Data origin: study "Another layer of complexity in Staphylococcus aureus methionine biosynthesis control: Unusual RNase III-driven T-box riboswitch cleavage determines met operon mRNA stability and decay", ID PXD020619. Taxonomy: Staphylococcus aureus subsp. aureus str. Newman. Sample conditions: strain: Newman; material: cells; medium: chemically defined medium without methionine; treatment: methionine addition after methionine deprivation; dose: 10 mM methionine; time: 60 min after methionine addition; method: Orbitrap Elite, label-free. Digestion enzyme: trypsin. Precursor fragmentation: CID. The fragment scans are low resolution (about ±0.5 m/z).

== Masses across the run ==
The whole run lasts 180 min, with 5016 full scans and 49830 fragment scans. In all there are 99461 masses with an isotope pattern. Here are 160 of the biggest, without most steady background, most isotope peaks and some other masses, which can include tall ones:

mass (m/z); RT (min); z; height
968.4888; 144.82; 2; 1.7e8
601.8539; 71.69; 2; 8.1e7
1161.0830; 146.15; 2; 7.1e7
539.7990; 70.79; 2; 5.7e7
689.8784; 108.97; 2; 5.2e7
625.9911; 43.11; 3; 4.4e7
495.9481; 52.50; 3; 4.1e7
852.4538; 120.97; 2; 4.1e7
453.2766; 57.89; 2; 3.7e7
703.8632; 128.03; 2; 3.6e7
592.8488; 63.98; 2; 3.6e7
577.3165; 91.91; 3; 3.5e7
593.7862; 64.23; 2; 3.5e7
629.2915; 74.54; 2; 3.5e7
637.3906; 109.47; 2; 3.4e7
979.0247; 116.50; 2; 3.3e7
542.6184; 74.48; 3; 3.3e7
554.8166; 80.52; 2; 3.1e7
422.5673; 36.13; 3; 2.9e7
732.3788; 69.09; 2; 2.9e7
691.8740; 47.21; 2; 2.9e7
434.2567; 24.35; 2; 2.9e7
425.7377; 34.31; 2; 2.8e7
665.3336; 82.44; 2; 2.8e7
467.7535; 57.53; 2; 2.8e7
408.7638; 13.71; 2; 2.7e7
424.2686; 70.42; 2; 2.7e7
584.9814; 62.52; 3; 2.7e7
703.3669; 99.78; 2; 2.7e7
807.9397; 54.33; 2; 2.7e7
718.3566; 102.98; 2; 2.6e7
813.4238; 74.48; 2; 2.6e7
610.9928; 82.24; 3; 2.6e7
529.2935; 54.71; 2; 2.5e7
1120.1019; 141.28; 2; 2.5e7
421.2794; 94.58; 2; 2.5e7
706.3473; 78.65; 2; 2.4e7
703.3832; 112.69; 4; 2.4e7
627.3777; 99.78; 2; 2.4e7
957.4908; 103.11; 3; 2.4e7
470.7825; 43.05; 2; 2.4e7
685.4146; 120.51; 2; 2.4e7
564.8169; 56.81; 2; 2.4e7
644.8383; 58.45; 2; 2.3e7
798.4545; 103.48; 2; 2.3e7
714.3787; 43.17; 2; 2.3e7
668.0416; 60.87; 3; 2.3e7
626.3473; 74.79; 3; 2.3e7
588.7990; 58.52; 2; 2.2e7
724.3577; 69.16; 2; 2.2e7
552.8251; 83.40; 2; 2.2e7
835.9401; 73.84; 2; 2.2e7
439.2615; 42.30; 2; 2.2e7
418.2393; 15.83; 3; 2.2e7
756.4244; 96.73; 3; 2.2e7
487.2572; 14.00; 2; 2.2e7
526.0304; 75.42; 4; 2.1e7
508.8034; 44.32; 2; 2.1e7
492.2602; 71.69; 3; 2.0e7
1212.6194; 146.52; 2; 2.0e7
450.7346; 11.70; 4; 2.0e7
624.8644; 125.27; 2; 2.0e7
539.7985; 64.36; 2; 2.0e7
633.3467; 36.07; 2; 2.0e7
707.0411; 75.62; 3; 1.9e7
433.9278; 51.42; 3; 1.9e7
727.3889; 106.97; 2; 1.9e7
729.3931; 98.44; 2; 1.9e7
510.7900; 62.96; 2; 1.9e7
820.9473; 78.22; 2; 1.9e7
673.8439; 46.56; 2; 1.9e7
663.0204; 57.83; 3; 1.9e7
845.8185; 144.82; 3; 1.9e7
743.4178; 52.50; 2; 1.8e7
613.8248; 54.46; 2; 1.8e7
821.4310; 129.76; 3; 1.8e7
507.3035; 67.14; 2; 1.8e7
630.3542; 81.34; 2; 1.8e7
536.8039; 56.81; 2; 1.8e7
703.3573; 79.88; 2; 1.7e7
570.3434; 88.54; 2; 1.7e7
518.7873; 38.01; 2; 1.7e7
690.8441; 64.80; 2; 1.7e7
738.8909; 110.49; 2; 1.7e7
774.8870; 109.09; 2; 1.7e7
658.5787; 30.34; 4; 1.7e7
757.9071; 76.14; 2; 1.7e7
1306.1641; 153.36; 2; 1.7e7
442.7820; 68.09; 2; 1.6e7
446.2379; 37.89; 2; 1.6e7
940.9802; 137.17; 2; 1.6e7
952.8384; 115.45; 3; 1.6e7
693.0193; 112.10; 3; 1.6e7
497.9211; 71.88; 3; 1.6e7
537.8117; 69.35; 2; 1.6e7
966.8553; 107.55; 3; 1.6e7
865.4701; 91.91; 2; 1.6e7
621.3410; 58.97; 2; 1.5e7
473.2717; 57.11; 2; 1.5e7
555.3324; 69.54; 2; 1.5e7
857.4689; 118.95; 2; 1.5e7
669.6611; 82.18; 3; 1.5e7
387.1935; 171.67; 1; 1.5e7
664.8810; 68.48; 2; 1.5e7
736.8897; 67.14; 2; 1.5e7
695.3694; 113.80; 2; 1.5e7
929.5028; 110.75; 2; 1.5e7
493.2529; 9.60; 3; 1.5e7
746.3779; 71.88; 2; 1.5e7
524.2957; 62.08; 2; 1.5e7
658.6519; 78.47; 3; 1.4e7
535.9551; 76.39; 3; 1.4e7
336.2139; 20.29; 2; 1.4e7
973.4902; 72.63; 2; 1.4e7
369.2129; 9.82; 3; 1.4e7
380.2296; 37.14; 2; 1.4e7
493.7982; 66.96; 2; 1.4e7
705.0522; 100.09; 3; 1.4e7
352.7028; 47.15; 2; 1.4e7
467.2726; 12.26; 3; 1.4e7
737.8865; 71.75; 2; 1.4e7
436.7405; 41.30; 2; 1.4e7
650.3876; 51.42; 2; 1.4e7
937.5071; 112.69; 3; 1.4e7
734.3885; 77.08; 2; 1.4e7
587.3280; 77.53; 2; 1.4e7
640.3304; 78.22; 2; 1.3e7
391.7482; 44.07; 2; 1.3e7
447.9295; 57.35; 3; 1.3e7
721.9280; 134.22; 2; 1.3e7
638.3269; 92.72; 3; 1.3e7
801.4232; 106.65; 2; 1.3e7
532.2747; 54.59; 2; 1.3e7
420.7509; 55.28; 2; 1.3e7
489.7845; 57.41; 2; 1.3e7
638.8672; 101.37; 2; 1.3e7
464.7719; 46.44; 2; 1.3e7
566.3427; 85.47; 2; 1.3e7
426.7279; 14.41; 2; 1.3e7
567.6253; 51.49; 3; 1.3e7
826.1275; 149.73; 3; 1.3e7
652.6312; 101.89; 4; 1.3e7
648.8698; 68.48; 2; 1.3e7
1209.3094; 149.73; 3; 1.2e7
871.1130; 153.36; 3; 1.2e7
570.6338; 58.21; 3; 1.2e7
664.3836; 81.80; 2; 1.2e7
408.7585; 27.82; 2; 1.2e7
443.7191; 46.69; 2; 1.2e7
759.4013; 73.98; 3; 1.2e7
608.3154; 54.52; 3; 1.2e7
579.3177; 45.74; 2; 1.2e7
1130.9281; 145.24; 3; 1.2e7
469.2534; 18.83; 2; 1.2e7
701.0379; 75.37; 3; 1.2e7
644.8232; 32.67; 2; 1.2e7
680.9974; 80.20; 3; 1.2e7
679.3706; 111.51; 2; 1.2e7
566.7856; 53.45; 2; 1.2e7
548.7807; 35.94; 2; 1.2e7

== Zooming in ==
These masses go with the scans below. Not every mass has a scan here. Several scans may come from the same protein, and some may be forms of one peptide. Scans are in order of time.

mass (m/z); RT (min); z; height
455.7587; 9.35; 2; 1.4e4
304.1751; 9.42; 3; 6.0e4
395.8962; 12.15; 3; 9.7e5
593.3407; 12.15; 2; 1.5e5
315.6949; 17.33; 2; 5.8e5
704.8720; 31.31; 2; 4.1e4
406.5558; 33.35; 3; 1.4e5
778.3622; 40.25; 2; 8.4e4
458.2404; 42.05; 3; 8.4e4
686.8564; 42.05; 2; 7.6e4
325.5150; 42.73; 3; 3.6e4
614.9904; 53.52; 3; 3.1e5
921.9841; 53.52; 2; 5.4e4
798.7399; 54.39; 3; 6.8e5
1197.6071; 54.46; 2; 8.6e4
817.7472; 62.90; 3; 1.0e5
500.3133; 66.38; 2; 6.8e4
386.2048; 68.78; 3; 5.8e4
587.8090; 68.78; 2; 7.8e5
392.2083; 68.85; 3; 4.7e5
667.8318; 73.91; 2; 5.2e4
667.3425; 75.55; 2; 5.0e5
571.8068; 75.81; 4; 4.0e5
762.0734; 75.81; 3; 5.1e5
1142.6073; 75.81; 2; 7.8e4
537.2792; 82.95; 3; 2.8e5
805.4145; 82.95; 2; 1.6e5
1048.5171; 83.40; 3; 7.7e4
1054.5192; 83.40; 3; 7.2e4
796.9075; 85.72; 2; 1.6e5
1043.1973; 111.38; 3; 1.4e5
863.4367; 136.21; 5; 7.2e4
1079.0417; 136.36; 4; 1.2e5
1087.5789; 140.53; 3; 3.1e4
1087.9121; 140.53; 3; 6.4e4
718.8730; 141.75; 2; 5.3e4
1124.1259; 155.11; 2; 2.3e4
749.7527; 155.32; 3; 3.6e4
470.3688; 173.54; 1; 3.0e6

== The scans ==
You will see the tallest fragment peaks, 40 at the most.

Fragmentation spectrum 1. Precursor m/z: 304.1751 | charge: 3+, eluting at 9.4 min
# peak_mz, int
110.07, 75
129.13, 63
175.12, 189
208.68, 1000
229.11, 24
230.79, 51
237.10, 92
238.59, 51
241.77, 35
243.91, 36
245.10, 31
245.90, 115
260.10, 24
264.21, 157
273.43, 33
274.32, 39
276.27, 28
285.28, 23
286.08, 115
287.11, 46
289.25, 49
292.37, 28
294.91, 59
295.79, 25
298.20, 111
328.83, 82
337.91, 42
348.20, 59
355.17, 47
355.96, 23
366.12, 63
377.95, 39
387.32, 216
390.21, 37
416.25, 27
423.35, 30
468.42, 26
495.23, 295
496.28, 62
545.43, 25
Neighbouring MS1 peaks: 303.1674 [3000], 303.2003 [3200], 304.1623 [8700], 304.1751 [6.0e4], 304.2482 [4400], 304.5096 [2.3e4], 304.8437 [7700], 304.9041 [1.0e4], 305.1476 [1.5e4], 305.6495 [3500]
Interpretation: HVEELKR - 99%
From: UDP-N-acetylglucosamine 1-carboxyvinyltransferase 2 (murA2, P65456)
Annotation: 175.12 y1; 416.25 y3; 208.68 y3²⁺; 545.43 y4; 387.32 y6²⁺; 237.10 b2; 366.12 b3; 495.23 b4; 286.08 y2-NH3; 264.21 y4-H2O²⁺; 328.83 y5-H2O²⁺; 348.20 b3-H2O; 298.20 precursor-H2O³⁺; 496.28 b4 13C

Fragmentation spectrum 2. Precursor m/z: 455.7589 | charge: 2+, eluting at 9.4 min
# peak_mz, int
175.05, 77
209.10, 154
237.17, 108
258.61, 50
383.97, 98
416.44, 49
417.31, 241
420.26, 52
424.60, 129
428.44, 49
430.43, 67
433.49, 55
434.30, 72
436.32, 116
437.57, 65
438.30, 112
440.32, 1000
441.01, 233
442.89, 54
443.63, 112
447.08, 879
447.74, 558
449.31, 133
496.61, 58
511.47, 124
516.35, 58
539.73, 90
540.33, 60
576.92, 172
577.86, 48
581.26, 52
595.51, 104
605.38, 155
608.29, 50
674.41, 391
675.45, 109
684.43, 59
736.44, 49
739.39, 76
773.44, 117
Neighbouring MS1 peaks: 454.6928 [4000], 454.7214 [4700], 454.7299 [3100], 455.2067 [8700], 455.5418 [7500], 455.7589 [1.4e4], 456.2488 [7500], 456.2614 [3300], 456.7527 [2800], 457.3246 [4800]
The same neutral mass as scan 1, at another charge and at about the same time. Shared peaks include that scan's b2, y1 and y3.
Interpretation: HVEELKR - 90%
From: UDP-N-acetylglucosamine 1-carboxyvinyltransferase 2 (murA2, P65456)
Annotation: 175.05 y1; 416.44 y3; 674.41 y5; 773.44 y6; 237.17 b2; 608.29 b5; 736.44 b6; 209.10 a2; 447.08 precursor-H2O²⁺; 447.74 precursor-NH3²⁺; 675.45 y5 13C

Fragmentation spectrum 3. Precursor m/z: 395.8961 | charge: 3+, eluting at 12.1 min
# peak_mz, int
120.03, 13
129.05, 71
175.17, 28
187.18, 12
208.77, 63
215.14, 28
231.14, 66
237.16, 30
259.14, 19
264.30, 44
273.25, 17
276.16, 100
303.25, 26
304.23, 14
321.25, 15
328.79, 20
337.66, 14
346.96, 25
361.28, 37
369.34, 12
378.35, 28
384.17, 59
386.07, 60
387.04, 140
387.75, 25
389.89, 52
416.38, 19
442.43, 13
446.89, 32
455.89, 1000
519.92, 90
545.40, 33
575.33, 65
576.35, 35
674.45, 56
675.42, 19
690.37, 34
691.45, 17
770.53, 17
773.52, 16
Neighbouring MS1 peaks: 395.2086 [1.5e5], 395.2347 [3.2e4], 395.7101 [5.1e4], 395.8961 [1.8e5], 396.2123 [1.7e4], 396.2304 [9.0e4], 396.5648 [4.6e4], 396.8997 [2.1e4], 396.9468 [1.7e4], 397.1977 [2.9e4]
Relative to scan 1, this peptide measures about 275.16 Da heavier. The peaks in common include that scan's y1, y4 and y6²⁺.
Interpretation: FKHVEELKR - 99%
From: UDP-N-acetylglucosamine 1-carboxyvinyltransferase 2 (murA2, P65456)
Annotation: 175.17 y1; 303.25 y2; 545.40 y4; 674.45 y5; 773.52 y6; 387.04 y6²⁺; 455.89 y7²⁺; 519.92 y8²⁺; 276.16 b2; 264.30 y4-H2O²⁺; 378.35 y6-H2O²⁺; 446.89 y7-H2O²⁺; 675.42 y5 13C

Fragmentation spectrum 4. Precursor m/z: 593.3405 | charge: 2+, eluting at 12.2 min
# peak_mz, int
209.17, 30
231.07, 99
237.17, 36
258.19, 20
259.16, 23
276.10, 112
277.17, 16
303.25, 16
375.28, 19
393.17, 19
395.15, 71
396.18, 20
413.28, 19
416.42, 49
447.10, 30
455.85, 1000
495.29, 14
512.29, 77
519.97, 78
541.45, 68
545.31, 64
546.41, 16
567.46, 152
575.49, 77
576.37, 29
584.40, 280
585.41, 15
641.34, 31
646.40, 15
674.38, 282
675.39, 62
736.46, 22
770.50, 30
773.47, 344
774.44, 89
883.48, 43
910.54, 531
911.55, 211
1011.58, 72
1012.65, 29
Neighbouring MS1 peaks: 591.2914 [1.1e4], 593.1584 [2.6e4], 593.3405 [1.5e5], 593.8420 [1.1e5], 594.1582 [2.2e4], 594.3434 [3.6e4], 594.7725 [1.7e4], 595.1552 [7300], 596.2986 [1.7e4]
Same neutral mass as scan 3, at another charge and at about the same time. The peaks in common include that scan's b2, y2, y4, y5, y6, y7²⁺ and y8²⁺.
Interpretation: FKHVEELKR - 99%
From: UDP-N-acetylglucosamine 1-carboxyvinyltransferase 2 (murA2, P65456)
Annotation: 303.25 y2; 416.42 y3; 545.31 y4; 674.38 y5; 773.47 y6; 910.54 y7; 455.85 y7²⁺; 519.97 y8²⁺; 276.10 b2; 413.28 b3; 512.29 b4; 641.34 b5; 770.50 b6; 883.48 b7; 1011.58 b8; 258.19 b2-H2O; 259.16 b2-NH3; 395.15 b3-H2O; 495.29 b4-NH3; 584.40 precursor-H2O²⁺; 546.41 y4 13C; 675.39 y5 13C; 774.44 y6 13C; 911.55 y7 13C; 1012.65 b8 13C

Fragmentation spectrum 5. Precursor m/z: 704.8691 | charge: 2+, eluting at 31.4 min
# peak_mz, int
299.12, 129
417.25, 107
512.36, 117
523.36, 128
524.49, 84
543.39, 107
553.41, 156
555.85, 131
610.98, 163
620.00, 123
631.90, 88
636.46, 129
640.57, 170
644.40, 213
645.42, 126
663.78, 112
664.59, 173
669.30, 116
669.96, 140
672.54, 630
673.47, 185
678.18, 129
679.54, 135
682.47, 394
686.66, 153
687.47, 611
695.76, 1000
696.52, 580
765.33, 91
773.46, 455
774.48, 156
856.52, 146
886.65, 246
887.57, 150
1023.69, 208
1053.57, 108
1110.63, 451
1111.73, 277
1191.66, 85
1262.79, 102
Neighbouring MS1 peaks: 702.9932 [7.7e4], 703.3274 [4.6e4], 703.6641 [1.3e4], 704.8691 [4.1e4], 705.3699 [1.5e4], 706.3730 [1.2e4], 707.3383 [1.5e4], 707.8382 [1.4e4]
Interpretation: (cam)-LQSHIENLQNR - 80%; or none of these - 20%
From: Uncharacterized protein (NWMN_1730, A0A0H3K972), if the peptide is right
Annotation: 417.25 y3; 644.40 y5; 773.46 y6; 886.65 y7; 1023.69 y8; 1110.63 y9; 555.85 y9²⁺; 620.00 y10²⁺; 299.12 b2; 523.36 b4; 636.46 b5; 765.33 b6; 512.36 y4-H2O or y8²⁺; 695.76 precursor-H2O²⁺; 774.48 y6 13C; 887.57 y7 13C; 1111.73 y9 13C

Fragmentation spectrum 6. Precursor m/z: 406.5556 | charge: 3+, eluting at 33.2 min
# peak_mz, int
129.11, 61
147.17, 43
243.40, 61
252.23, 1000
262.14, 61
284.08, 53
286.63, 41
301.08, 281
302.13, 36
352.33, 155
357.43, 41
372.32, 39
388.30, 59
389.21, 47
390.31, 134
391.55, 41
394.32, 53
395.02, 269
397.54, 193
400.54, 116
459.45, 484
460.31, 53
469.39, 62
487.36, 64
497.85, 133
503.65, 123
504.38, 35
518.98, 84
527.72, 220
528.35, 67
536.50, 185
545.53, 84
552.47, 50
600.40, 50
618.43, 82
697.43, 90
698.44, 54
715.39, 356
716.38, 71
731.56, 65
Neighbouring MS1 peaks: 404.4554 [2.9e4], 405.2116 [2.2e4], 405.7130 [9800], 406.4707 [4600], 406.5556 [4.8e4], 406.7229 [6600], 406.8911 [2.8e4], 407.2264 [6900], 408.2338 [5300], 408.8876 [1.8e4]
Interpretation: YHSVLDLKDK - 99%
From: Aminoacyltransferase FemA (femA, P0A0A5)
Annotation: 147.17 y1; 262.14 y2; 390.31 y3; 252.23 y4²⁺; 618.43 y5; 731.56 y6; 459.45 y8²⁺; 388.30 b3; 487.36 b4; 600.40 b5; 715.39 b6; 536.50 b9²⁺; 129.11 y1-H2O; 372.32 y3-H2O; 518.98 y9-H2O²⁺; 469.39 b4-H2O; 697.43 b6-H2O; 716.38 b6 13C

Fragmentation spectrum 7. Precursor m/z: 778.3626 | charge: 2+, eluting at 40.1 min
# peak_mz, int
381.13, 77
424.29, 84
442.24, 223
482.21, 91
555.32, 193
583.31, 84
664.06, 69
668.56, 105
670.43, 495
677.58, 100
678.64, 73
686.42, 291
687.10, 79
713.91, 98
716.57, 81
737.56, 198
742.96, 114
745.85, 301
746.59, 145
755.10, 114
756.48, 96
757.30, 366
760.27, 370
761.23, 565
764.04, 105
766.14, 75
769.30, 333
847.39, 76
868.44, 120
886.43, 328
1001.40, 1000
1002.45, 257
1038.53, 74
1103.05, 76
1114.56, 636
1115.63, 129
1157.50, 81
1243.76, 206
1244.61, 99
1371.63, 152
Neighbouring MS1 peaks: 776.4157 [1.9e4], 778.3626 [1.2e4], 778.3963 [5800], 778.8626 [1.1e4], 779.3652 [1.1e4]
Interpretation: ALGAEIDESSTTSM(ox)K - 99%
From: UDP-N-acetylglucosamine 1-carboxyvinyltransferase 2 (murA2, P65456)
Annotation: 381.13 y3; 482.21 y4; 583.31 y5; 757.30 y7; 886.43 y8; 1001.40 y9; 1114.56 y10; 1243.76 y11; 1371.63 y13; 686.42 y13²⁺; 742.96 y14²⁺; 442.24 b5; 555.32 b6; 424.29 b5-H2O; 1157.50 b12-H2O; 670.43 y6 or b7; 868.44 b9-H2O or y8-H2O; 769.30 precursor-H2O²⁺; 1002.45 y9 13C; 1115.63 y10 13C

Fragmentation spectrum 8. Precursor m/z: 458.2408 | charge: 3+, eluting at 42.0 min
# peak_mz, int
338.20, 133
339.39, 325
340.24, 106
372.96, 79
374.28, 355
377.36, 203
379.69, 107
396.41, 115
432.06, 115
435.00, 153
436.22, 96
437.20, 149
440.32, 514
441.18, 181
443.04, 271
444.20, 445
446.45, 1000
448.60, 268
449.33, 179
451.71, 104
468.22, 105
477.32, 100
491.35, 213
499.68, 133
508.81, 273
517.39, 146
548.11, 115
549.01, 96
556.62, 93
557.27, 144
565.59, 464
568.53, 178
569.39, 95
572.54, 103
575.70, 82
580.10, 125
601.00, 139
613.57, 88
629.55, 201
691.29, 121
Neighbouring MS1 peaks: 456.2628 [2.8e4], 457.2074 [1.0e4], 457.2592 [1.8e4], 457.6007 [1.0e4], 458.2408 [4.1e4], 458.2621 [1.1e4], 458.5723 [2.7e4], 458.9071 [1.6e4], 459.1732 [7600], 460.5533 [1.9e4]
Interpretation: ELNEERDILNK - 99%
From: Aminoacyltransferase FemA (femA, P0A0A5)
Annotation: 374.28 y3; 379.69 y6²⁺; 508.81 y8²⁺; 565.59 y9²⁺; 468.22 b4-H2O

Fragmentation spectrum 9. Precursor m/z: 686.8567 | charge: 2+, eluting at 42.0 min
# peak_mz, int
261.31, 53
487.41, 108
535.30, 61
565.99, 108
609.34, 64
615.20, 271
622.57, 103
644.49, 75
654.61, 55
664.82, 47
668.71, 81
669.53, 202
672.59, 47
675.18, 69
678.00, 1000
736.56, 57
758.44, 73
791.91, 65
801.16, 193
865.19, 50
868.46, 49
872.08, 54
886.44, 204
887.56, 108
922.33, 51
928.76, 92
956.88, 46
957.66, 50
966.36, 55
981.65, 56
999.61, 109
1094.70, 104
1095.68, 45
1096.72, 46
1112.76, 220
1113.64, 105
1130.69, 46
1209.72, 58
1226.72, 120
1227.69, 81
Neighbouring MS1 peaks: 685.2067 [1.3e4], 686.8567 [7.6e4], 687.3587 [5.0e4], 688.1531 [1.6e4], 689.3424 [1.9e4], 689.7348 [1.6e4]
Interpretation: ELNEERDILNK - 99%
From: Aminoacyltransferase FemA (femA, P0A0A5)
Annotation: 261.31 y2; 487.41 y4; 758.44 y6; 1130.69 y9; 565.99 y9²⁺; 622.57 y10²⁺; 615.20 b5; 886.44 b7; 999.61 b8; 1112.76 b9; 1226.72 b10; 868.46 b7-H2O; 981.65 b8-H2O; 1094.70 b9-H2O; 1209.72 b10-NH3; 678.00 precursor-H2O²⁺; 1113.64 b9 13C; 1227.69 b10 13C

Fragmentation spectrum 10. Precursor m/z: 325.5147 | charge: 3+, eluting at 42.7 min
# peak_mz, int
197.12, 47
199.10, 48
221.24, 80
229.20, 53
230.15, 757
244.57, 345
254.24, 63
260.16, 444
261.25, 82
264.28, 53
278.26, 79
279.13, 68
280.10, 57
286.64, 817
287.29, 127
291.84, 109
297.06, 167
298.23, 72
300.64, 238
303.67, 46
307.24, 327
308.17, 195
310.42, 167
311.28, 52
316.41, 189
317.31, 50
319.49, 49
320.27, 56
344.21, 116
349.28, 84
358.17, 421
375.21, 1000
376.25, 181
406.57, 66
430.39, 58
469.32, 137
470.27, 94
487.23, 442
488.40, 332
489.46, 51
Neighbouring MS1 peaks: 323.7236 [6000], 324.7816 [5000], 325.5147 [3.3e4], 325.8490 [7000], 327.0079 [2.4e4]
Interpretation: YHSVLDLK - 98%
From: Aminoacyltransferase FemA (femA, P0A0A5)
Annotation: 260.16 y2; 375.21 y3; 487.23 b4; 300.64 b5²⁺; 358.17 b6²⁺; 291.84 b5-H2O²⁺; 349.28 b6-H2O²⁺; 244.57 y4²⁺ or b4²⁺; 376.25 y3 13C

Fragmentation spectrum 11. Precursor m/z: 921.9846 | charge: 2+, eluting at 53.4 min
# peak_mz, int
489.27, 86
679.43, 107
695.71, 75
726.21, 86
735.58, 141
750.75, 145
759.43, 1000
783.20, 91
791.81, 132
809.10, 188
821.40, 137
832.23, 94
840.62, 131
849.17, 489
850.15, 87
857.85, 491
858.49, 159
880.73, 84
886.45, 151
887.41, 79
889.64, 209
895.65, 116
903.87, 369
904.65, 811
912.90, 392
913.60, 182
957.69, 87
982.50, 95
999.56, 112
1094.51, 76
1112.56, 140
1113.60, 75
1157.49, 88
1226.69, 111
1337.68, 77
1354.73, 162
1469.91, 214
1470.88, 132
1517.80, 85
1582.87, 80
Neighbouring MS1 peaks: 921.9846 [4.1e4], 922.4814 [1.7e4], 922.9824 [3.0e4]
Relative to scan 9, this peptide measures about 470.26 Da heavier. The peaks in common include scan 9's b7, b8, b9 and b10. Moved by the same mass, divided by the ion's charge: that scan's y4 to 957.69 (y8 here), y10²⁺ to 857.85 (y14²⁺ here).
Interpretation: ELNEERDILNKDLNK - 99%
From: Aminoacyltransferase FemA (femA, P0A0A5)
Annotation: 489.27 y4; 957.69 y8; 679.43 y11²⁺; 857.85 y14²⁺; 886.45 b7; 999.56 b8; 1112.56 b9; 1226.69 b10; 1354.73 b11; 1582.87 b13; 849.17 b14²⁺; 982.50 b8-NH3; 1094.51 b9-H2O; 1337.68 b11-NH3; 858.49 a7; 1469.91 b12 or y12-NH3; 912.90 precursor-H2O²⁺; 887.41 b7 13C; 1113.60 b9 13C

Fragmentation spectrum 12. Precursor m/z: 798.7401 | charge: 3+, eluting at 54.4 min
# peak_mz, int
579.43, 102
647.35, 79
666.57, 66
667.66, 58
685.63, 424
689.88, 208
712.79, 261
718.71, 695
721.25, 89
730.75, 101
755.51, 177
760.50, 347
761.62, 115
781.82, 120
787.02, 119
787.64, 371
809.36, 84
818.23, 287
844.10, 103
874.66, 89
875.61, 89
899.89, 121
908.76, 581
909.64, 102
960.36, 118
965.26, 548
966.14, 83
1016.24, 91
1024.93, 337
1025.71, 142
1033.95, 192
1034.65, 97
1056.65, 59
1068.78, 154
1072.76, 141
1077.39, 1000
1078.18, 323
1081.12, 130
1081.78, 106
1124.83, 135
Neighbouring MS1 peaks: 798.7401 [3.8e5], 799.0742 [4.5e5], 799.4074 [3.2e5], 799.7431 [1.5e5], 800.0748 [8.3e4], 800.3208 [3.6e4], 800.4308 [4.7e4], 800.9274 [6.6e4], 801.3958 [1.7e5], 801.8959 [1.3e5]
Interpretation: LQSHIENLQNRGEDIGNEISK - 99%
From: Uncharacterized protein (NWMN_1730, A0A0H3K972)
Annotation: 647.35 y6; 875.61 y8; 666.57 y12²⁺; 730.75 y13²⁺; 787.02 y14²⁺; 844.10 y15²⁺; 908.76 y16²⁺; 965.26 y17²⁺; 1033.95 y18²⁺; 1077.39 y19²⁺; 718.71 y19³⁺; 579.43 b5; 818.23 b14²⁺; 874.66 b15²⁺; 960.36 b17²⁺; 1024.93 b18²⁺; 1081.12 b19²⁺; 1124.83 b20²⁺; 721.25 b19³⁺ or y13-H2O²⁺; 760.50 y7 or b13²⁺

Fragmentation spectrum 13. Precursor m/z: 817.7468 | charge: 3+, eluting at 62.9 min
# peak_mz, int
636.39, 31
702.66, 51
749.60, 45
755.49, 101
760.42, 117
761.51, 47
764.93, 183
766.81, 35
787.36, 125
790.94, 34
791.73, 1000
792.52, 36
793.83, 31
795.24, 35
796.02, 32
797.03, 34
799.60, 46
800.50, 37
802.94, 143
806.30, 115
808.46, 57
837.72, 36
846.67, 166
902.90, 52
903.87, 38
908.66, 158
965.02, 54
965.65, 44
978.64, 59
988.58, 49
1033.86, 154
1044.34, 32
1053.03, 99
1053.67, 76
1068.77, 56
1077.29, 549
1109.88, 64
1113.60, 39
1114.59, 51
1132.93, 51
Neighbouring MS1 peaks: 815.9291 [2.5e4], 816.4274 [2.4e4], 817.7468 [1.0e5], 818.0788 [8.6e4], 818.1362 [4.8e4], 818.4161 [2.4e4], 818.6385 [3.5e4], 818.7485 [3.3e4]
Relative to scan 12, this peptide measures about 57.02 Da heavier. The peaks in common include scan 12's y14²⁺, y16²⁺, y17²⁺, y18²⁺ and y19²⁺. Moved by the same mass, divided by the ion's charge: that scan's b5 to 636.39, b14²⁺ to 846.67, b15²⁺ to 902.90, b17²⁺ to 988.58, b18²⁺ to 1053.03.
Interpretation: (cam)-LQSHIENLQNRGEDIGNEISK - 60%; or none of these - 40%
From: Uncharacterized protein (NWMN_1730, A0A0H3K972), if the peptide is right
Annotation: 760.42 y7; 787.36 y14²⁺; 908.66 y16²⁺; 965.02 y17²⁺; 1033.86 y18²⁺; 1077.29 y19²⁺; 636.39 b5; 846.67 b14²⁺; 902.90 b15²⁺; 988.58 b17²⁺; 1053.03 b18²⁺; 761.51 y7 13C

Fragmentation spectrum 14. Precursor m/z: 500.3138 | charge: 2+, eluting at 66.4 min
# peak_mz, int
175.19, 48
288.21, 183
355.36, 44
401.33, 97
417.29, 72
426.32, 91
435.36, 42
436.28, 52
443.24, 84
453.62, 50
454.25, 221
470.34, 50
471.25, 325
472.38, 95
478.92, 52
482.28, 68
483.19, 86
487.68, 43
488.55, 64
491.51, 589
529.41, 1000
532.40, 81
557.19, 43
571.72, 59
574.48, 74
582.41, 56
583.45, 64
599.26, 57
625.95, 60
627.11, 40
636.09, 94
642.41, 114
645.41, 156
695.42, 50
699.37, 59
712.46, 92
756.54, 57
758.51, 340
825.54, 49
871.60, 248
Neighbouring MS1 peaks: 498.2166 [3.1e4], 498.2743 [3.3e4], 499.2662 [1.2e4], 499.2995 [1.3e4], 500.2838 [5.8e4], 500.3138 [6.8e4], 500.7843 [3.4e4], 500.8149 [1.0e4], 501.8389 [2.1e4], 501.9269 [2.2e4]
Interpretation: KLLLDELR - 99%
From: Peptidase M16 family protein (NWMN_1188, A0A0H3K8A8)
Annotation: 175.19 y1; 288.21 y2; 417.29 y3; 532.40 y4; 645.41 y5; 758.51 y6; 871.60 y7; 436.28 y7²⁺; 355.36 b3; 583.45 b5; 712.46 b6; 825.54 b7; 695.42 b6-NH3; 491.51 precursor-H2O²⁺

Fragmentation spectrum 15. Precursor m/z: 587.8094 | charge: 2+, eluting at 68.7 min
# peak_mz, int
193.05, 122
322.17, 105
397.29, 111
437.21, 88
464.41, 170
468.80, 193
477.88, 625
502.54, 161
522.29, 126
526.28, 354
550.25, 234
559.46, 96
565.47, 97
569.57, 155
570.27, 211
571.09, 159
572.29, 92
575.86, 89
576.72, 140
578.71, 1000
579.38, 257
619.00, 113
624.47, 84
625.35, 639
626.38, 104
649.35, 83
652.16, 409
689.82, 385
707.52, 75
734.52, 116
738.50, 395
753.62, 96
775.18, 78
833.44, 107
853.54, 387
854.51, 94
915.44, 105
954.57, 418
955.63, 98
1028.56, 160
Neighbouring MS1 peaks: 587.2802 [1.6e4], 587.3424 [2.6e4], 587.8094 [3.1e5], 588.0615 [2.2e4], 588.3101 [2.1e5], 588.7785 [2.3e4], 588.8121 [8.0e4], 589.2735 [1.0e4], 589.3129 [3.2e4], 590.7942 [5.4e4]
Interpretation: GYTDIVEHLK - 99%
From: UDP-N-acetylglucosamine 1-carboxyvinyltransferase 2 (murA2, P65456)
Annotation: 397.29 y3; 526.28 y4; 625.35 y5; 738.50 y6; 853.54 y7; 954.57 y8; 477.88 y8²⁺; 559.46 y9²⁺; 322.17 b3; 437.21 b4; 550.25 b5; 649.35 b6; 915.44 b8; 1028.56 b9; 468.80 y8-H2O²⁺; 193.05 a2; 522.29 a5; 578.71 precursor-H2O²⁺; 626.38 y5 13C; 854.51 y7 13C; 955.63 y8 13C

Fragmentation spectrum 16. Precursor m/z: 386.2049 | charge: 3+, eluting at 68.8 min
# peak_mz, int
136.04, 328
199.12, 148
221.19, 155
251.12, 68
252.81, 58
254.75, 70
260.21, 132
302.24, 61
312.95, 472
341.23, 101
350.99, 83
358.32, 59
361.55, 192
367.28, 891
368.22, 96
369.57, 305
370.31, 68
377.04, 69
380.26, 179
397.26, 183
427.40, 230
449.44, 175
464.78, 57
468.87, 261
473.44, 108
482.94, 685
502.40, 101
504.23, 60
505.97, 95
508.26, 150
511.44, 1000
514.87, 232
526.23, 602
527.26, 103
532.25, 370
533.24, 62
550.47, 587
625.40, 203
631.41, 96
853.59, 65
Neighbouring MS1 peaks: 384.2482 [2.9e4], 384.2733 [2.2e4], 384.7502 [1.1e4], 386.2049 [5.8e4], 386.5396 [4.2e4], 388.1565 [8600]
Against scan 15, the neutral mass is about 18.01 Da lighter. Recurring here: that scan's y3, y4, y5 and y7. Shifted by that mass, divided by the ion's charge: that scan's b5 to 532.25, b6 to 631.41, y8²⁺ to 468.87, y9²⁺ to 550.47.
Interpretation: GYT(-h2o)DIVEHLK - 80%; or GYTD(-h2o)IVEHLK - 10%
From: UDP-N-acetylglucosamine 1-carboxyvinyltransferase 2 (murA2, P65456)
Annotation (best match): 260.21 y2; 397.26 y3; 199.12 y3²⁺; 526.23 y4; 625.40 y5; 369.57 y6²⁺; 853.59 y7; 427.40 y7²⁺; 468.87 y8²⁺; 550.47 y9²⁺; 367.28 y9³⁺; 221.19 b2; 532.25 b5; 631.41 b6; 449.44 b8²⁺; 505.97 b9²⁺; 508.26 y4-H2O; 504.23 a5; 312.95 y8³⁺ or y5²⁺; 136.04 immonium Y; 527.26 y4 13C; 533.24 b5 13C

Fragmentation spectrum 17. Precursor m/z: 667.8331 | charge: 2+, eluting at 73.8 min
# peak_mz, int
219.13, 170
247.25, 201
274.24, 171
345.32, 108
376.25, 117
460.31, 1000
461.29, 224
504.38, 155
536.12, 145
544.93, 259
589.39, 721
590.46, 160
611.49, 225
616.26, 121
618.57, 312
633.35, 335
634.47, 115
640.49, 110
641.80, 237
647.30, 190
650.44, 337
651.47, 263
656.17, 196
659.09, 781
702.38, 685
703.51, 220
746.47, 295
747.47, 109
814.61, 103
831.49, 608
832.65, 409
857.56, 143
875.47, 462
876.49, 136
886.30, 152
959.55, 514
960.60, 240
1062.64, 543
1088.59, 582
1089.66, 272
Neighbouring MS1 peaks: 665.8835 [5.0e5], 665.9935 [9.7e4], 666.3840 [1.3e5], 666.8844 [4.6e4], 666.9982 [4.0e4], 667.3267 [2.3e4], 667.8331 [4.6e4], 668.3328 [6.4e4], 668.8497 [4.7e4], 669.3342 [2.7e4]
Interpretation: VFEQELEN(deam)GLR - 98%
From: Peptidase M16 family protein (NWMN_1188, A0A0H3K8A8)
Annotation: 345.32 y3; 460.31 y4; 589.39 y5; 702.38 y6; 831.49 y7; 959.55 y8; 1088.59 y9; 544.93 y9²⁺; 618.57 y10²⁺; 247.25 b2; 376.25 b3; 504.38 b4; 633.35 b5; 746.47 b6; 875.47 b7; 616.26 b5-NH3; 857.56 b7-H2O; 219.13 a2; 659.09 precursor-H2O²⁺; 461.29 y4 13C; 590.46 y5 13C; 634.47 b5 13C; 703.51 y6 13C; 747.47 b6 13C; 832.65 y7 13C; 876.49 b7 13C; 960.60 y8 13C; 1089.66 y9 13C

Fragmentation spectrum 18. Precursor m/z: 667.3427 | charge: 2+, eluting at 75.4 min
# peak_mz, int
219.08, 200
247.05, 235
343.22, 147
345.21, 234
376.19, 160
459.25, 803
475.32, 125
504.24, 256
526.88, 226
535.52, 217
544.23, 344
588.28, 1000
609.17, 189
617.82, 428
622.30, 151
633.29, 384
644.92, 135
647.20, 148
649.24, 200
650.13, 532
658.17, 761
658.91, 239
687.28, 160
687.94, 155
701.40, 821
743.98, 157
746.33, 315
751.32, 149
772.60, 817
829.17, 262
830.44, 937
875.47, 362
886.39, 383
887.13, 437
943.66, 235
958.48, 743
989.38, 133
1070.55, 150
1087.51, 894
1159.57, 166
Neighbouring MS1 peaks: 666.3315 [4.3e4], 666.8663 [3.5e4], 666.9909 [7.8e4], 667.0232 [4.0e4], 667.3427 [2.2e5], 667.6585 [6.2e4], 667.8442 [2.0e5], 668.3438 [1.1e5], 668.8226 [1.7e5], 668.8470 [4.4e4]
Against scan 17, the neutral mass is about 0.98 Da lighter. The peaks in common include that scan's b2, b3, b4, b5, b6, b7 and y3.
Interpretation: VFEQELENGLR - 99%
From: Peptidase M16 family protein (NWMN_1188, A0A0H3K8A8)
Annotation: 345.21 y3; 459.25 y4; 588.28 y5; 701.40 y6; 830.44 y7; 958.48 y8; 1087.51 y9; 544.23 y9²⁺; 617.82 y10²⁺; 247.05 b2; 376.19 b3; 504.24 b4; 633.29 b5; 746.33 b6; 875.47 b7; 989.38 b8; 1159.57 b10; 1070.55 y9-NH3; 219.08 a2; 658.17 precursor-H2O²⁺

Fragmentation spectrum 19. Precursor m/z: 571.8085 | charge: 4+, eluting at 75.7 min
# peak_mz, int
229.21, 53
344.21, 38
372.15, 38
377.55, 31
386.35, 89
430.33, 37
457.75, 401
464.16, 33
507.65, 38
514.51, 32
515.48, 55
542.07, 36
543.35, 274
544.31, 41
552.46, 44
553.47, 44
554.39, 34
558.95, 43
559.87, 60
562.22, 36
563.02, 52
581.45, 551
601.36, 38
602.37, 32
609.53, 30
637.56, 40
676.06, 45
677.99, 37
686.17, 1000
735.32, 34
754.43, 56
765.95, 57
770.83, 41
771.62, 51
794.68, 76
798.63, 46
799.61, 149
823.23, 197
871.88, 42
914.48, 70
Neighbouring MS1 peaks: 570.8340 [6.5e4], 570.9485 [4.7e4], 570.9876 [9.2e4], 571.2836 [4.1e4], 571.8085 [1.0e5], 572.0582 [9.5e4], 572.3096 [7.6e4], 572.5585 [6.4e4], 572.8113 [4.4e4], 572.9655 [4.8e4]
Interpretation: C(cam)VIGLPGGC(cam)PLGPRPIDQHIK - 99%
From: UDP-N-acetylglucosamine 1-carboxyvinyltransferase 2 (murA2, P65456)
Annotation: 637.56 y11²⁺; 686.17 y12²⁺; 765.95 y13²⁺; 794.68 y14²⁺; 430.33 b4; 543.35 b5; 754.43 b8; 914.48 b9; 563.02 b11²⁺; 457.75 y12³⁺ or b9²⁺; 823.23 b16²⁺ or y15²⁺; 544.31 b5 13C

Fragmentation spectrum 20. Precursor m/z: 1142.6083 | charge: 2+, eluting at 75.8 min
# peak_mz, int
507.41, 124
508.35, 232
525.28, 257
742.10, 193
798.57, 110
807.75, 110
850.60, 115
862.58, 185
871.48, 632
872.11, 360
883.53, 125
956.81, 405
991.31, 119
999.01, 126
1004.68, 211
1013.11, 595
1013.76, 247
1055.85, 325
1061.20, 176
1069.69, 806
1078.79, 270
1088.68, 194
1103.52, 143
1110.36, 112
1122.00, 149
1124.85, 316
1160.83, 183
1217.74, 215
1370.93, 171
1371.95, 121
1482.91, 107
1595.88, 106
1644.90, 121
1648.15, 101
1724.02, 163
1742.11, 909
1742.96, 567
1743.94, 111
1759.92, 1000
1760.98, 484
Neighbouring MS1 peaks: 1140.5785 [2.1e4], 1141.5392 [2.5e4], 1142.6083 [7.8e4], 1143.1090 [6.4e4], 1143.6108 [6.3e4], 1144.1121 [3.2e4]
Interpretation: C(cam)VIGLPGGC(cam)PLGPRPIDQHIK - 99%
From: UDP-N-acetylglucosamine 1-carboxyvinyltransferase 2 (murA2, P65456)
Annotation: 850.60 y7; 1103.52 y9; 1160.83 y10; 1370.93 y12; 1742.11 y16; 871.48 y16²⁺; 956.81 y18²⁺; 1124.85 b11; 1759.92 b17; 1069.69 b20²⁺; 507.41 y4-H2O; 508.35 y4-NH3; 1724.02 y16-H2O; 862.58 y16-H2O²⁺; 525.28 y4 or b5-H2O; 1013.11 y19²⁺ or b19²⁺; 1644.90 y15 or b16; 1371.95 y12 13C; 1742.96 y16 13C; 1760.98 b17 13C

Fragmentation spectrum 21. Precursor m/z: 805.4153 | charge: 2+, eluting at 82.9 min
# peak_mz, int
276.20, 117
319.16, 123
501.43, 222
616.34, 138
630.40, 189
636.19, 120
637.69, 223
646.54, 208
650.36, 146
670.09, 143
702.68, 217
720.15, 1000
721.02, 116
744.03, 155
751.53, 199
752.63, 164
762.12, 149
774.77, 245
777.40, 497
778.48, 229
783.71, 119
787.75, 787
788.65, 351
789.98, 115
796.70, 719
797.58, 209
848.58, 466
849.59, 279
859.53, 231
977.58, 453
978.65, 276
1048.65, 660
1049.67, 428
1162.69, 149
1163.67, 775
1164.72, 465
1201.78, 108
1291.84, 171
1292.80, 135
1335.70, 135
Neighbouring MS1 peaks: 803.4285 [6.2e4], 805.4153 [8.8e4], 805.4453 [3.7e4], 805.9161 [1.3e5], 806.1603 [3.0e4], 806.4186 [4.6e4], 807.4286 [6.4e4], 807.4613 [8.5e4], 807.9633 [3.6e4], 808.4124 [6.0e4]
Interpretation: GNFQDAEAFELLKK - 99%
From: Peptidase M16 family protein (NWMN_1188, A0A0H3K8A8)
Annotation: 501.43 y4; 630.40 y5; 848.58 y7; 977.58 y8; 1048.65 y9; 1163.67 y10; 1291.84 y11; 646.54 y11²⁺; 720.15 y12²⁺; 319.16 b3; 1335.70 b12; 616.34 b6-NH3; 777.40 y6 or y13²⁺; 796.70 precursor-H2O²⁺; 849.59 y7 13C; 978.65 y8 13C; 1049.67 y9 13C; 1164.72 y10 13C; 1292.80 y11 13C

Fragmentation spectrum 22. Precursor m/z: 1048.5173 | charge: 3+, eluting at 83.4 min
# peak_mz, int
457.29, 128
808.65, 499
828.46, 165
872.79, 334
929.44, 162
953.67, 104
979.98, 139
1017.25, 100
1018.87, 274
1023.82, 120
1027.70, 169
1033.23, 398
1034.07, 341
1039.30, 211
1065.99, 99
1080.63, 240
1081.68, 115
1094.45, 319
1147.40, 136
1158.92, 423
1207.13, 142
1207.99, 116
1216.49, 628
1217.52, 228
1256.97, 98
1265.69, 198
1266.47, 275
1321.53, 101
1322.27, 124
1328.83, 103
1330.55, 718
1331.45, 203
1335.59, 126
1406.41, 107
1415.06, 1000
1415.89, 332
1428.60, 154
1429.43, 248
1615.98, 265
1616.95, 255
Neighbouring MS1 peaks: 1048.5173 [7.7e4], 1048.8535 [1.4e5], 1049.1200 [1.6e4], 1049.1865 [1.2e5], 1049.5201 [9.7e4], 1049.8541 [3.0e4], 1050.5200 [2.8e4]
Interpretation: M(ox)GANIE(-h2o)VDEGTATIKPSTLHGAEVYASDLR - 50%; or M(ox)GANIEVD(-h2o)EGTATIKPSTLHGAEVYASDLR - 30%; or none of these - 20%
From: UDP-N-acetylglucosamine 1-carboxyvinyltransferase 2 (murA2, P65456)
Annotation (best match): 1080.63 y10; 1330.55 y12; 1615.98 y15; 808.65 y15²⁺; 872.79 y16²⁺; 979.98 y18²⁺; 1065.99 y20²⁺; 1094.45 y21²⁺; 1158.92 y22²⁺; 1216.49 y23²⁺; 1265.69 y24²⁺; 1321.53 y25²⁺; 828.46 b8; 1428.60 b28²⁺; 1256.97 y24-H2O²⁺; 929.44 y17²⁺ or a9; 1023.82 b20-H2O²⁺ or y9; 1081.68 y10 13C; 1331.45 y12 13C; 1616.95 y15 13C

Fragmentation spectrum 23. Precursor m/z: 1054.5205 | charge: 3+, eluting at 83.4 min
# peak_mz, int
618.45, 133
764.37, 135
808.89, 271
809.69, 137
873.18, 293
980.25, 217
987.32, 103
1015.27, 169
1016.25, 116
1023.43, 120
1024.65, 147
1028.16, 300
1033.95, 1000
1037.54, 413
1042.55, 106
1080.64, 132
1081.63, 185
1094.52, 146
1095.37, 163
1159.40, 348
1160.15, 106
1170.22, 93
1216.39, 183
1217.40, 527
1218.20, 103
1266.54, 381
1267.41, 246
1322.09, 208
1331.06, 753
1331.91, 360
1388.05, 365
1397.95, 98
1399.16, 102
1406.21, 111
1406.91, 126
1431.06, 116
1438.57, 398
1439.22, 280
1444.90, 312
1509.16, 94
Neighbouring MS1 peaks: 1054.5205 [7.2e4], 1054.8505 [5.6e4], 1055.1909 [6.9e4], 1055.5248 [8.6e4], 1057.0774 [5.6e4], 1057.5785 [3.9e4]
Interpretation: M(ox)GANIEVDEGTATIKPSTLHGAEVYASDLR - 90%
From: UDP-N-acetylglucosamine 1-carboxyvinyltransferase 2 (murA2, P65456)
Annotation: 1023.43 y9; 1080.64 y10; 1217.40 y11; 808.89 y15²⁺; 1015.27 y19²⁺; 1094.52 y21²⁺; 1216.39 y23²⁺; 1170.22 b23²⁺; 1218.20 y11 13C

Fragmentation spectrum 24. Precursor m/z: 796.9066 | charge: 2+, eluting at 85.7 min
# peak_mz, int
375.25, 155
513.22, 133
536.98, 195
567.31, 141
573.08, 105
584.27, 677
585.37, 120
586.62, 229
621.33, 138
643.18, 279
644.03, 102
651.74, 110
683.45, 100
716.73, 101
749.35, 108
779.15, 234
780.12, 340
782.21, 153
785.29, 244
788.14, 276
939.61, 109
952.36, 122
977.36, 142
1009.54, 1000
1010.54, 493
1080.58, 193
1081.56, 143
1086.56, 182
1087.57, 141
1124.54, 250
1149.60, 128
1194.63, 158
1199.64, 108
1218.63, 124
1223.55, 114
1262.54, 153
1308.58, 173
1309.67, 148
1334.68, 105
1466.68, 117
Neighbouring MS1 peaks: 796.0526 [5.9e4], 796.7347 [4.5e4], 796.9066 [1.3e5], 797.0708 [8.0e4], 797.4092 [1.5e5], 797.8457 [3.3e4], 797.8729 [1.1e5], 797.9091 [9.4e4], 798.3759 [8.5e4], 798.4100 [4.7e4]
Interpretation: (cam)-INNNAPYQFVDIK - 70%; or none of these - 30%
From: UDP-N-acetylglucosamine 1-carboxyvinyltransferase 2 (murA2, P65456), if the peptide is right
Annotation: 375.25 y3; 621.33 y5; 749.35 y6; 1009.54 y8; 1080.58 y9; 1194.63 y10; 1308.58 y11; 513.22 b4; 584.27 b5; 1218.63 b10; 567.31 b5-NH3; 788.14 precursor-H2O²⁺; 585.37 b5 13C; 1010.54 y8 13C; 1081.56 y9 13C; 1309.67 y11 13C

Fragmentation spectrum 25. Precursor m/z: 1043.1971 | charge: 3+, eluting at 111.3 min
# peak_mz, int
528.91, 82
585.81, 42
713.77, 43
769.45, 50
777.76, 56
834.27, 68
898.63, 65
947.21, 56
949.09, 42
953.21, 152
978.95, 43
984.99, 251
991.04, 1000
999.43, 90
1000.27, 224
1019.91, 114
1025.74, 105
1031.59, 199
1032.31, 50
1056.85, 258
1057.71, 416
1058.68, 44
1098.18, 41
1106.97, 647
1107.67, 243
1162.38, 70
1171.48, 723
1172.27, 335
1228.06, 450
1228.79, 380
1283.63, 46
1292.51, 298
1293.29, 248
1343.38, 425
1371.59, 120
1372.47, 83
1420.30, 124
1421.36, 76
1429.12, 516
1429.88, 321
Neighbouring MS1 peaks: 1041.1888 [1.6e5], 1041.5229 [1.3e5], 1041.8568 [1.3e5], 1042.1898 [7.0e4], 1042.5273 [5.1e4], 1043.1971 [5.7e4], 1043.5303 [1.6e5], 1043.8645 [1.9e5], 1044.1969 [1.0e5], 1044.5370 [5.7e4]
Interpretation: ASLNGTELEVDTTEIQN(deam)AALPNNKVESLR - 25%; or ASLNGTELEVDTTEIQNAALPNN(deam)KVESLR - 25%; or ASLNGTELEVDTTEIQNAALPN(deam)NKVESLR - 25%; or ASLNGTELEVDTTEIQ(deam)NAALPNNKVESLR - 10%
From: UDP-N-acetylglucosamine 1-carboxyvinyltransferase 2 (murA2, P65456)
Annotation (best match): 528.91 y9²⁺; 777.76 y14²⁺; 834.27 y15²⁺; 1000.27 y18²⁺; 1057.71 y19²⁺; 1106.97 y20²⁺; 1171.48 y21²⁺; 1228.06 y22²⁺; 1292.51 y23²⁺; 1343.38 y24²⁺; 1371.59 y25²⁺; 1429.12 y26²⁺; 953.21 y26³⁺; 1019.91 y28³⁺; 1098.18 y20-H2O²⁺; 1283.63 y23-H2O²⁺

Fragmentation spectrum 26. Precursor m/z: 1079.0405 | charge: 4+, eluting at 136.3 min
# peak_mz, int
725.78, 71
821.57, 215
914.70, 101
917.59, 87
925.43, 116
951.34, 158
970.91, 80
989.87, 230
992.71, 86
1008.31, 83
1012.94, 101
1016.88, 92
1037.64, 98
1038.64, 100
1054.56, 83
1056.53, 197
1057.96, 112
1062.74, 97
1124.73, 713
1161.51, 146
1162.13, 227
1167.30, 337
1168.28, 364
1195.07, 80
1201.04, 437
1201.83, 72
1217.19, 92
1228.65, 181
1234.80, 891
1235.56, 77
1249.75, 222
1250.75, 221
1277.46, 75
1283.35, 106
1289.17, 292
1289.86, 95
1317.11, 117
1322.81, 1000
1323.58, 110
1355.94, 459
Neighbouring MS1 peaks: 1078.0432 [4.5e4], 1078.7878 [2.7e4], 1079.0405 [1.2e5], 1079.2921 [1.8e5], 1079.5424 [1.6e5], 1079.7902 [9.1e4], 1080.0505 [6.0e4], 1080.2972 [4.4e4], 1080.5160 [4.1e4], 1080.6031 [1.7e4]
Interpretation: TFVTYTTQFGSLDNQFKPLGQDQFVTVPDGVAHFLEHK via the M+1 peak - 80%; or none of these - 20%
From: Peptidase M16 family protein (NWMN_1188, A0A0H3K8A8), if the peptide is right
Annotation: 1037.64 y9; 1249.75 y11; 725.78 y13²⁺; 1062.74 y19²⁺; 821.57 y22³⁺; 951.34 y25³⁺; 1056.53 y28³⁺; 1124.73 y30³⁺; 1201.04 y32³⁺; 1322.81 y35³⁺; 1038.64 b18²⁺; 925.43 b8-NH3; 989.87 y26³⁺ or b17²⁺; 1167.30 y31³⁺ or y21²⁺

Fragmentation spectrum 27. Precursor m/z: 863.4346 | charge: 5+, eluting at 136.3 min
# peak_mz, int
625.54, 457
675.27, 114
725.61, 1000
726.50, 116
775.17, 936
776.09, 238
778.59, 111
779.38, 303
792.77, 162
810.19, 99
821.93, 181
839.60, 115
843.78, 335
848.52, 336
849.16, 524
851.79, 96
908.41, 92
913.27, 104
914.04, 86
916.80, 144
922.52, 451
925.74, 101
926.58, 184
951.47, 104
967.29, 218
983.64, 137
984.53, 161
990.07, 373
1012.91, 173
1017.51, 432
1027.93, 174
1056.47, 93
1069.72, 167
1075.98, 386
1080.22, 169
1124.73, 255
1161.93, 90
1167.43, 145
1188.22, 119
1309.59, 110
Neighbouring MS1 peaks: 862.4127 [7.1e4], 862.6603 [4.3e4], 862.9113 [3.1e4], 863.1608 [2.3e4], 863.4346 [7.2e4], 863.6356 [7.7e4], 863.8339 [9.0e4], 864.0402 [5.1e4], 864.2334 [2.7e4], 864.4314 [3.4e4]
Interpretation: TFVTYTTQFGSLDNQFKPLGQDQFVTVPDGVAHFLEHK via the M+1 peak - 85%; or none of these - 15%
From: Peptidase M16 family protein (NWMN_1188, A0A0H3K8A8)
Annotation: 810.19 y6; 625.54 y11²⁺; 725.61 y13²⁺; 775.17 y14²⁺; 848.52 y15²⁺; 951.47 y25³⁺; 1056.47 y28³⁺; 990.07 b17²⁺; 1309.59 b23²⁺

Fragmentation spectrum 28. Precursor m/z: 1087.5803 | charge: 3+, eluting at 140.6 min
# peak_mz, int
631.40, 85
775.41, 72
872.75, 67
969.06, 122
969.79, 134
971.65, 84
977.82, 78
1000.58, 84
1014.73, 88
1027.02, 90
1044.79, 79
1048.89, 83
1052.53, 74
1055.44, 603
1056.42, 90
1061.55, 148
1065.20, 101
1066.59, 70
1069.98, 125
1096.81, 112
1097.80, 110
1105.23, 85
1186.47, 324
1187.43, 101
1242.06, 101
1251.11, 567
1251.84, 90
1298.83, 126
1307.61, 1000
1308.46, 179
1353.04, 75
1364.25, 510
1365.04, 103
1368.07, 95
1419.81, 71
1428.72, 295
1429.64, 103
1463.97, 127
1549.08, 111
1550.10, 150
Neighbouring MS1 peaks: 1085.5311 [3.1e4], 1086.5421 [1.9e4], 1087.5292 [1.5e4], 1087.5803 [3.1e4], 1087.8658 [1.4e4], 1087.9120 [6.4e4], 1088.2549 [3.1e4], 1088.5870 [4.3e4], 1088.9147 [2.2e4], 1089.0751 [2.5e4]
Interpretation: GYNAEIIEYVGDFIKPINKPVYAAYTALK - 90%
From: Aminoacyltransferase FemA (femA, P0A0A5)
Annotation: 1096.81 y10; 775.41 y14²⁺; 969.06 y17²⁺; 1027.02 y18²⁺; 1055.44 y19²⁺; 1186.47 y21²⁺; 1251.11 y22²⁺; 1364.25 y24²⁺; 1428.72 y25²⁺; 1463.97 y26²⁺; 977.82 b26³⁺; 631.40 b6-NH3; 1307.61 y23²⁺ or b12-NH3; 1549.08 b28-H2O²⁺ or y14

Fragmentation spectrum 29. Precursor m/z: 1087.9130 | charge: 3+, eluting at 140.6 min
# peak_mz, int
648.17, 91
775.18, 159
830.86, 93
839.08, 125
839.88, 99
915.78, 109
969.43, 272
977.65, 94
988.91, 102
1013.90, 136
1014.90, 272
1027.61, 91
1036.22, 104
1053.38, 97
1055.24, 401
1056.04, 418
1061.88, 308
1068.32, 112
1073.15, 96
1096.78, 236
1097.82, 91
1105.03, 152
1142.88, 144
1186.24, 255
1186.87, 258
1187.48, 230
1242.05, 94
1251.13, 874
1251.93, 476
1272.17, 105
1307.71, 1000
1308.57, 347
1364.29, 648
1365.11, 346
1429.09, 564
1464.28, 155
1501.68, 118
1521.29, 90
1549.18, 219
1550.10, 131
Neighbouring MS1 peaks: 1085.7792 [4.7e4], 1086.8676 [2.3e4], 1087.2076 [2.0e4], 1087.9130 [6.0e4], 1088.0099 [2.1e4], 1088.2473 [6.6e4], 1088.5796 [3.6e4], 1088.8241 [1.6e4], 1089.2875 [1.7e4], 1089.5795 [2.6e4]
Against scan 28, this peptide measures about 1.00 Da heavier. Shared peaks include scan 28's y17²⁺, y21²⁺, y22²⁺, y24²⁺, y25²⁺ and y26²⁺.
Interpretation: GYNAEIIEYVGDFIKPIN(deam)KPVYAAYTALK - 65%; or none of these - 35%
From: Aminoacyltransferase FemA (femA, P0A0A5), if the peptide is right
Annotation: 969.43 y17²⁺; 1056.04 y19²⁺; 1105.03 y20²⁺; 1186.87 y21²⁺; 1251.13 y22²⁺; 1307.71 y23²⁺; 1364.29 y24²⁺; 1429.09 y25²⁺; 1464.28 y26²⁺; 1521.29 y27²⁺; 1014.90 y27³⁺; 648.17 b6; 1053.38 b9; 1501.68 b27²⁺; 1096.78 y10 or y20-NH3²⁺

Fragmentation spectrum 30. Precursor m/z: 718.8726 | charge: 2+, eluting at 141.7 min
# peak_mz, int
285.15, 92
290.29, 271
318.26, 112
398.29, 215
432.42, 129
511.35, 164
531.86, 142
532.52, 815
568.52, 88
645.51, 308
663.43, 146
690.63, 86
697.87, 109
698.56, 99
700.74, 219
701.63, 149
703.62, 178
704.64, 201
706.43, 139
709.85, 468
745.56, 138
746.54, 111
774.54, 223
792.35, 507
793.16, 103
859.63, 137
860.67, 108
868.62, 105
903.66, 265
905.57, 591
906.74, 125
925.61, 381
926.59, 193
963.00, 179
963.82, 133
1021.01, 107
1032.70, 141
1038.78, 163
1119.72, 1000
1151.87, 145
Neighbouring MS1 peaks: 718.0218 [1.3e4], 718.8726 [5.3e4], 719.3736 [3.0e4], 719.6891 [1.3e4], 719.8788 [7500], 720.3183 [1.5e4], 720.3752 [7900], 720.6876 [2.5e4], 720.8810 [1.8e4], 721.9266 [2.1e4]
Interpretation: (cam)-FLSEEELPIFR - 75%; or none of these - 25%
From: Aminoacyltransferase FemA (femA, P0A0A5), if the peptide is right
Annotation: 532.52 y4; 645.51 y5; 774.54 y6; 903.66 y7; 1032.70 y8; 1119.72 y9; 318.26 b2; 663.43 b5; 792.35 b6; 905.57 b7; 290.29 a2; 709.85 precursor-H2O²⁺; 793.16 b6 13C; 906.74 b7 13C

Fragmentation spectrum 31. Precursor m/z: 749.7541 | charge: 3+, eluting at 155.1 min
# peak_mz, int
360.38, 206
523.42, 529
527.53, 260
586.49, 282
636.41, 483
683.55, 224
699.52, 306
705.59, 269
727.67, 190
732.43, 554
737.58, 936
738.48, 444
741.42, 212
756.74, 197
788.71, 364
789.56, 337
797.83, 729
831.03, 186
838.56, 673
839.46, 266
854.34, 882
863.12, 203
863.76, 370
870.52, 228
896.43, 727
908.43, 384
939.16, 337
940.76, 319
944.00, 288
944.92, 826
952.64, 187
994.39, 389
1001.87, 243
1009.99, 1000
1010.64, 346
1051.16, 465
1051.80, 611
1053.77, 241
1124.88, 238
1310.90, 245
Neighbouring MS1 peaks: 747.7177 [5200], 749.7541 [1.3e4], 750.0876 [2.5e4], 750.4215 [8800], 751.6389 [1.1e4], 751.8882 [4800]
Interpretation: AGAC(cam)LIIAGLIAEGVTTIYNVK - 99%
From: UDP-N-acetylglucosamine 1-carboxyvinyltransferase 2 (murA2, P65456)
Annotation: 360.38 y3; 523.42 y4; 636.41 y5; 737.58 y6; 838.56 y7; 994.39 y9; 586.49 b6; 699.52 b7; 940.76 b10; 1053.77 b11; 527.53 b11²⁺; 1124.88 b12; 1310.90 b14; 705.59 b15²⁺; 863.12 b18²⁺; 1001.87 b20²⁺; 1051.16 b21²⁺; 797.83 b17-H2O²⁺; 854.34 b18-H2O²⁺; 944.92 y18²⁺ or b19²⁺; 738.48 y6 13C; 839.46 y7 13C

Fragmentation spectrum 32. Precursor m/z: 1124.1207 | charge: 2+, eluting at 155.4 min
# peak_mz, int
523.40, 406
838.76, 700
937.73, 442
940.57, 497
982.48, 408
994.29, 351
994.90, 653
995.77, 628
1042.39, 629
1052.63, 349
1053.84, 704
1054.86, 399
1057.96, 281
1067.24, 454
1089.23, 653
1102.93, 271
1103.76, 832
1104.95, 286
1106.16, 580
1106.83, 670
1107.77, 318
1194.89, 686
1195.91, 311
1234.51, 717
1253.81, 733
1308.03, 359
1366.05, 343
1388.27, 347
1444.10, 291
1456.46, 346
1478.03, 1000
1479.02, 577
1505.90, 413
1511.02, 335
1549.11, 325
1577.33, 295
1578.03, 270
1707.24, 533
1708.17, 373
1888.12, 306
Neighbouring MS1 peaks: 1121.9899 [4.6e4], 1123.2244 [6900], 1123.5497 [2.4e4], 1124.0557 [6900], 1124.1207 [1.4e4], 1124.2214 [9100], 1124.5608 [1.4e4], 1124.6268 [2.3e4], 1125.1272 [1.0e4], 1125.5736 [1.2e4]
Same neutral mass as scan 31, at another charge and at about the same time. Recurring here: that scan's b10, b11, y4 and y7.
Interpretation: AGAC(cam)LIIAGLIAEGVTTIYNVK - 90%
From: UDP-N-acetylglucosamine 1-carboxyvinyltransferase 2 (murA2, P65456)
Annotation: 523.40 y4; 838.76 y7; 937.73 y8; 994.90 y9; 1194.89 y11; 1308.03 y12; 1478.03 y14; 1549.11 y15; 940.57 b10; 1053.84 b11; 1253.81 b13; 1511.02 b16; 1106.83 b12-H2O or y10-NH3; 1888.12 y18 or b19; 1054.86 b11 13C; 1195.91 y11 13C; 1479.02 y14 13C

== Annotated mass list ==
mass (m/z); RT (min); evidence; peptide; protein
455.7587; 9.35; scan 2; HVEELKR; murA2
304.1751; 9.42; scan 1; HVEELKR; murA2
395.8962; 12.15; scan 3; FKHVEELKR; murA2
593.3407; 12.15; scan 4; FKHVEELKR; murA2
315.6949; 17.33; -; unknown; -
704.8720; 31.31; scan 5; (cam)-LQSHIENLQNR (uncertain); Uncharacterized protein (A0A0H3K972), if the peptide is right
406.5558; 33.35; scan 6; YHSVLDLKDK; femA
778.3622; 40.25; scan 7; ALGAEIDESSTTSM(ox)K; murA2
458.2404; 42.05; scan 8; ELNEERDILNK; femA
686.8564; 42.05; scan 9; ELNEERDILNK; femA
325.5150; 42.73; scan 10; YHSVLDLK; femA
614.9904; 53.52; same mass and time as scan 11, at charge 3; ELNEERDILNKDLNK; femA
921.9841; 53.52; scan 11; ELNEERDILNKDLNK; femA
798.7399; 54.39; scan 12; LQSHIENLQNRGEDIGNEISK; Uncharacterized protein (A0A0H3K972)
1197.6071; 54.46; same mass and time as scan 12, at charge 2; LQSHIENLQNRGEDIGNEISK; Uncharacterized protein (A0A0H3K972)
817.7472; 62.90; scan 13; (cam)-LQSHIENLQNRGEDIGNEISK (uncertain); Uncharacterized protein (A0A0H3K972), if the peptide is right
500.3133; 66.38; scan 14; KLLLDELR; Peptidase M16 family protein (A0A0H3K8A8)
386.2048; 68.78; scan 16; GYT(-h2o)DIVEHLK (site uncertain); murA2
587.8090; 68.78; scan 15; GYTDIVEHLK; murA2
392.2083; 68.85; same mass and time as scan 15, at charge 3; GYTDIVEHLK; murA2
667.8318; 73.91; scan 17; VFEQELEN(deam)GLR; Peptidase M16 family protein (A0A0H3K8A8)
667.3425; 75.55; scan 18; VFEQELENGLR; Peptidase M16 family protein (A0A0H3K8A8)
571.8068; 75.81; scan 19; C(cam)VIGLPGGC(cam)PLGPRPIDQHIK; murA2
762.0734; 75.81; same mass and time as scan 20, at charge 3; C(cam)VIGLPGGC(cam)PLGPRPIDQHIK; murA2
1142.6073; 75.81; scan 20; C(cam)VIGLPGGC(cam)PLGPRPIDQHIK; murA2
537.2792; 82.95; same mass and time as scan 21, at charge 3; GNFQDAEAFELLKK; Peptidase M16 family protein (A0A0H3K8A8)
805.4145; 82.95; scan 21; GNFQDAEAFELLKK; Peptidase M16 family protein (A0A0H3K8A8)
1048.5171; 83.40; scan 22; M(ox)GANIE(-h2o)VDEGTATIKPSTLHGAEVYASDLR (site uncertain); murA2
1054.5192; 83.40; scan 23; M(ox)GANIEVDEGTATIKPSTLHGAEVYASDLR; murA2
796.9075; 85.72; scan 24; (cam)-INNNAPYQFVDIK (uncertain); murA2, if the peptide is right
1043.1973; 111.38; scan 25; ASLNGTELEVDTTEIQN(deam)AALPNNKVESLR (site uncertain); murA2
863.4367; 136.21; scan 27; TFVTYTTQFGSLDNQFKPLGQDQFVTVPDGVAHFLEHK via the M+1 peak; Peptidase M16 family protein (A0A0H3K8A8)
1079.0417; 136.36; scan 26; TFVTYTTQFGSLDNQFKPLGQDQFVTVPDGVAHFLEHK via the M+1 peak (uncertain); Peptidase M16 family protein (A0A0H3K8A8), if the peptide is right
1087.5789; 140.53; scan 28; GYNAEIIEYVGDFIKPINKPVYAAYTALK; femA
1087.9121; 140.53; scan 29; GYNAEIIEYVGDFIKPIN(deam)KPVYAAYTALK (uncertain); femA, if the peptide is right
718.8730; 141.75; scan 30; (cam)-FLSEEELPIFR (uncertain); femA, if the peptide is right
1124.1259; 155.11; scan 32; AGAC(cam)LIIAGLIAEGVTTIYNVK; murA2
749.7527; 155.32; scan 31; AGAC(cam)LIIAGLIAEGVTTIYNVK; murA2
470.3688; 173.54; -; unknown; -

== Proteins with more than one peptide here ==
- Scans 1, 2, 3, 4, 7, 15, 16, 19, 20, 22, 23, 25, 31 and 32: 8 peptides of UDP-N-acetylglucosamine 1-carboxyvinyltransferase 2 (murA2, P65456). These scans cover residues 66-94, 110-130, 134-148, 334-394 and 399-408 of its 419 residues. Scan 24 may belong here too.
- Scans 6, 8, 9, 10, 11 and 28: 5 peptides of Aminoacyltransferase FemA (femA, P0A0A5). These scans cover residues 157-166, 251-265 and 385-413 of its 420 residues. Scans 29 and 30 may belong here too.
- Scans 14, 17, 18, 21 and 27: 4 peptides of Peptidase M16 family protein (NWMN_1188, A0A0H3K8A8). These scans cover residues 13-23, 35-72, 337-344 and 348-361 of its 428 residues. Scan 26 may belong here too.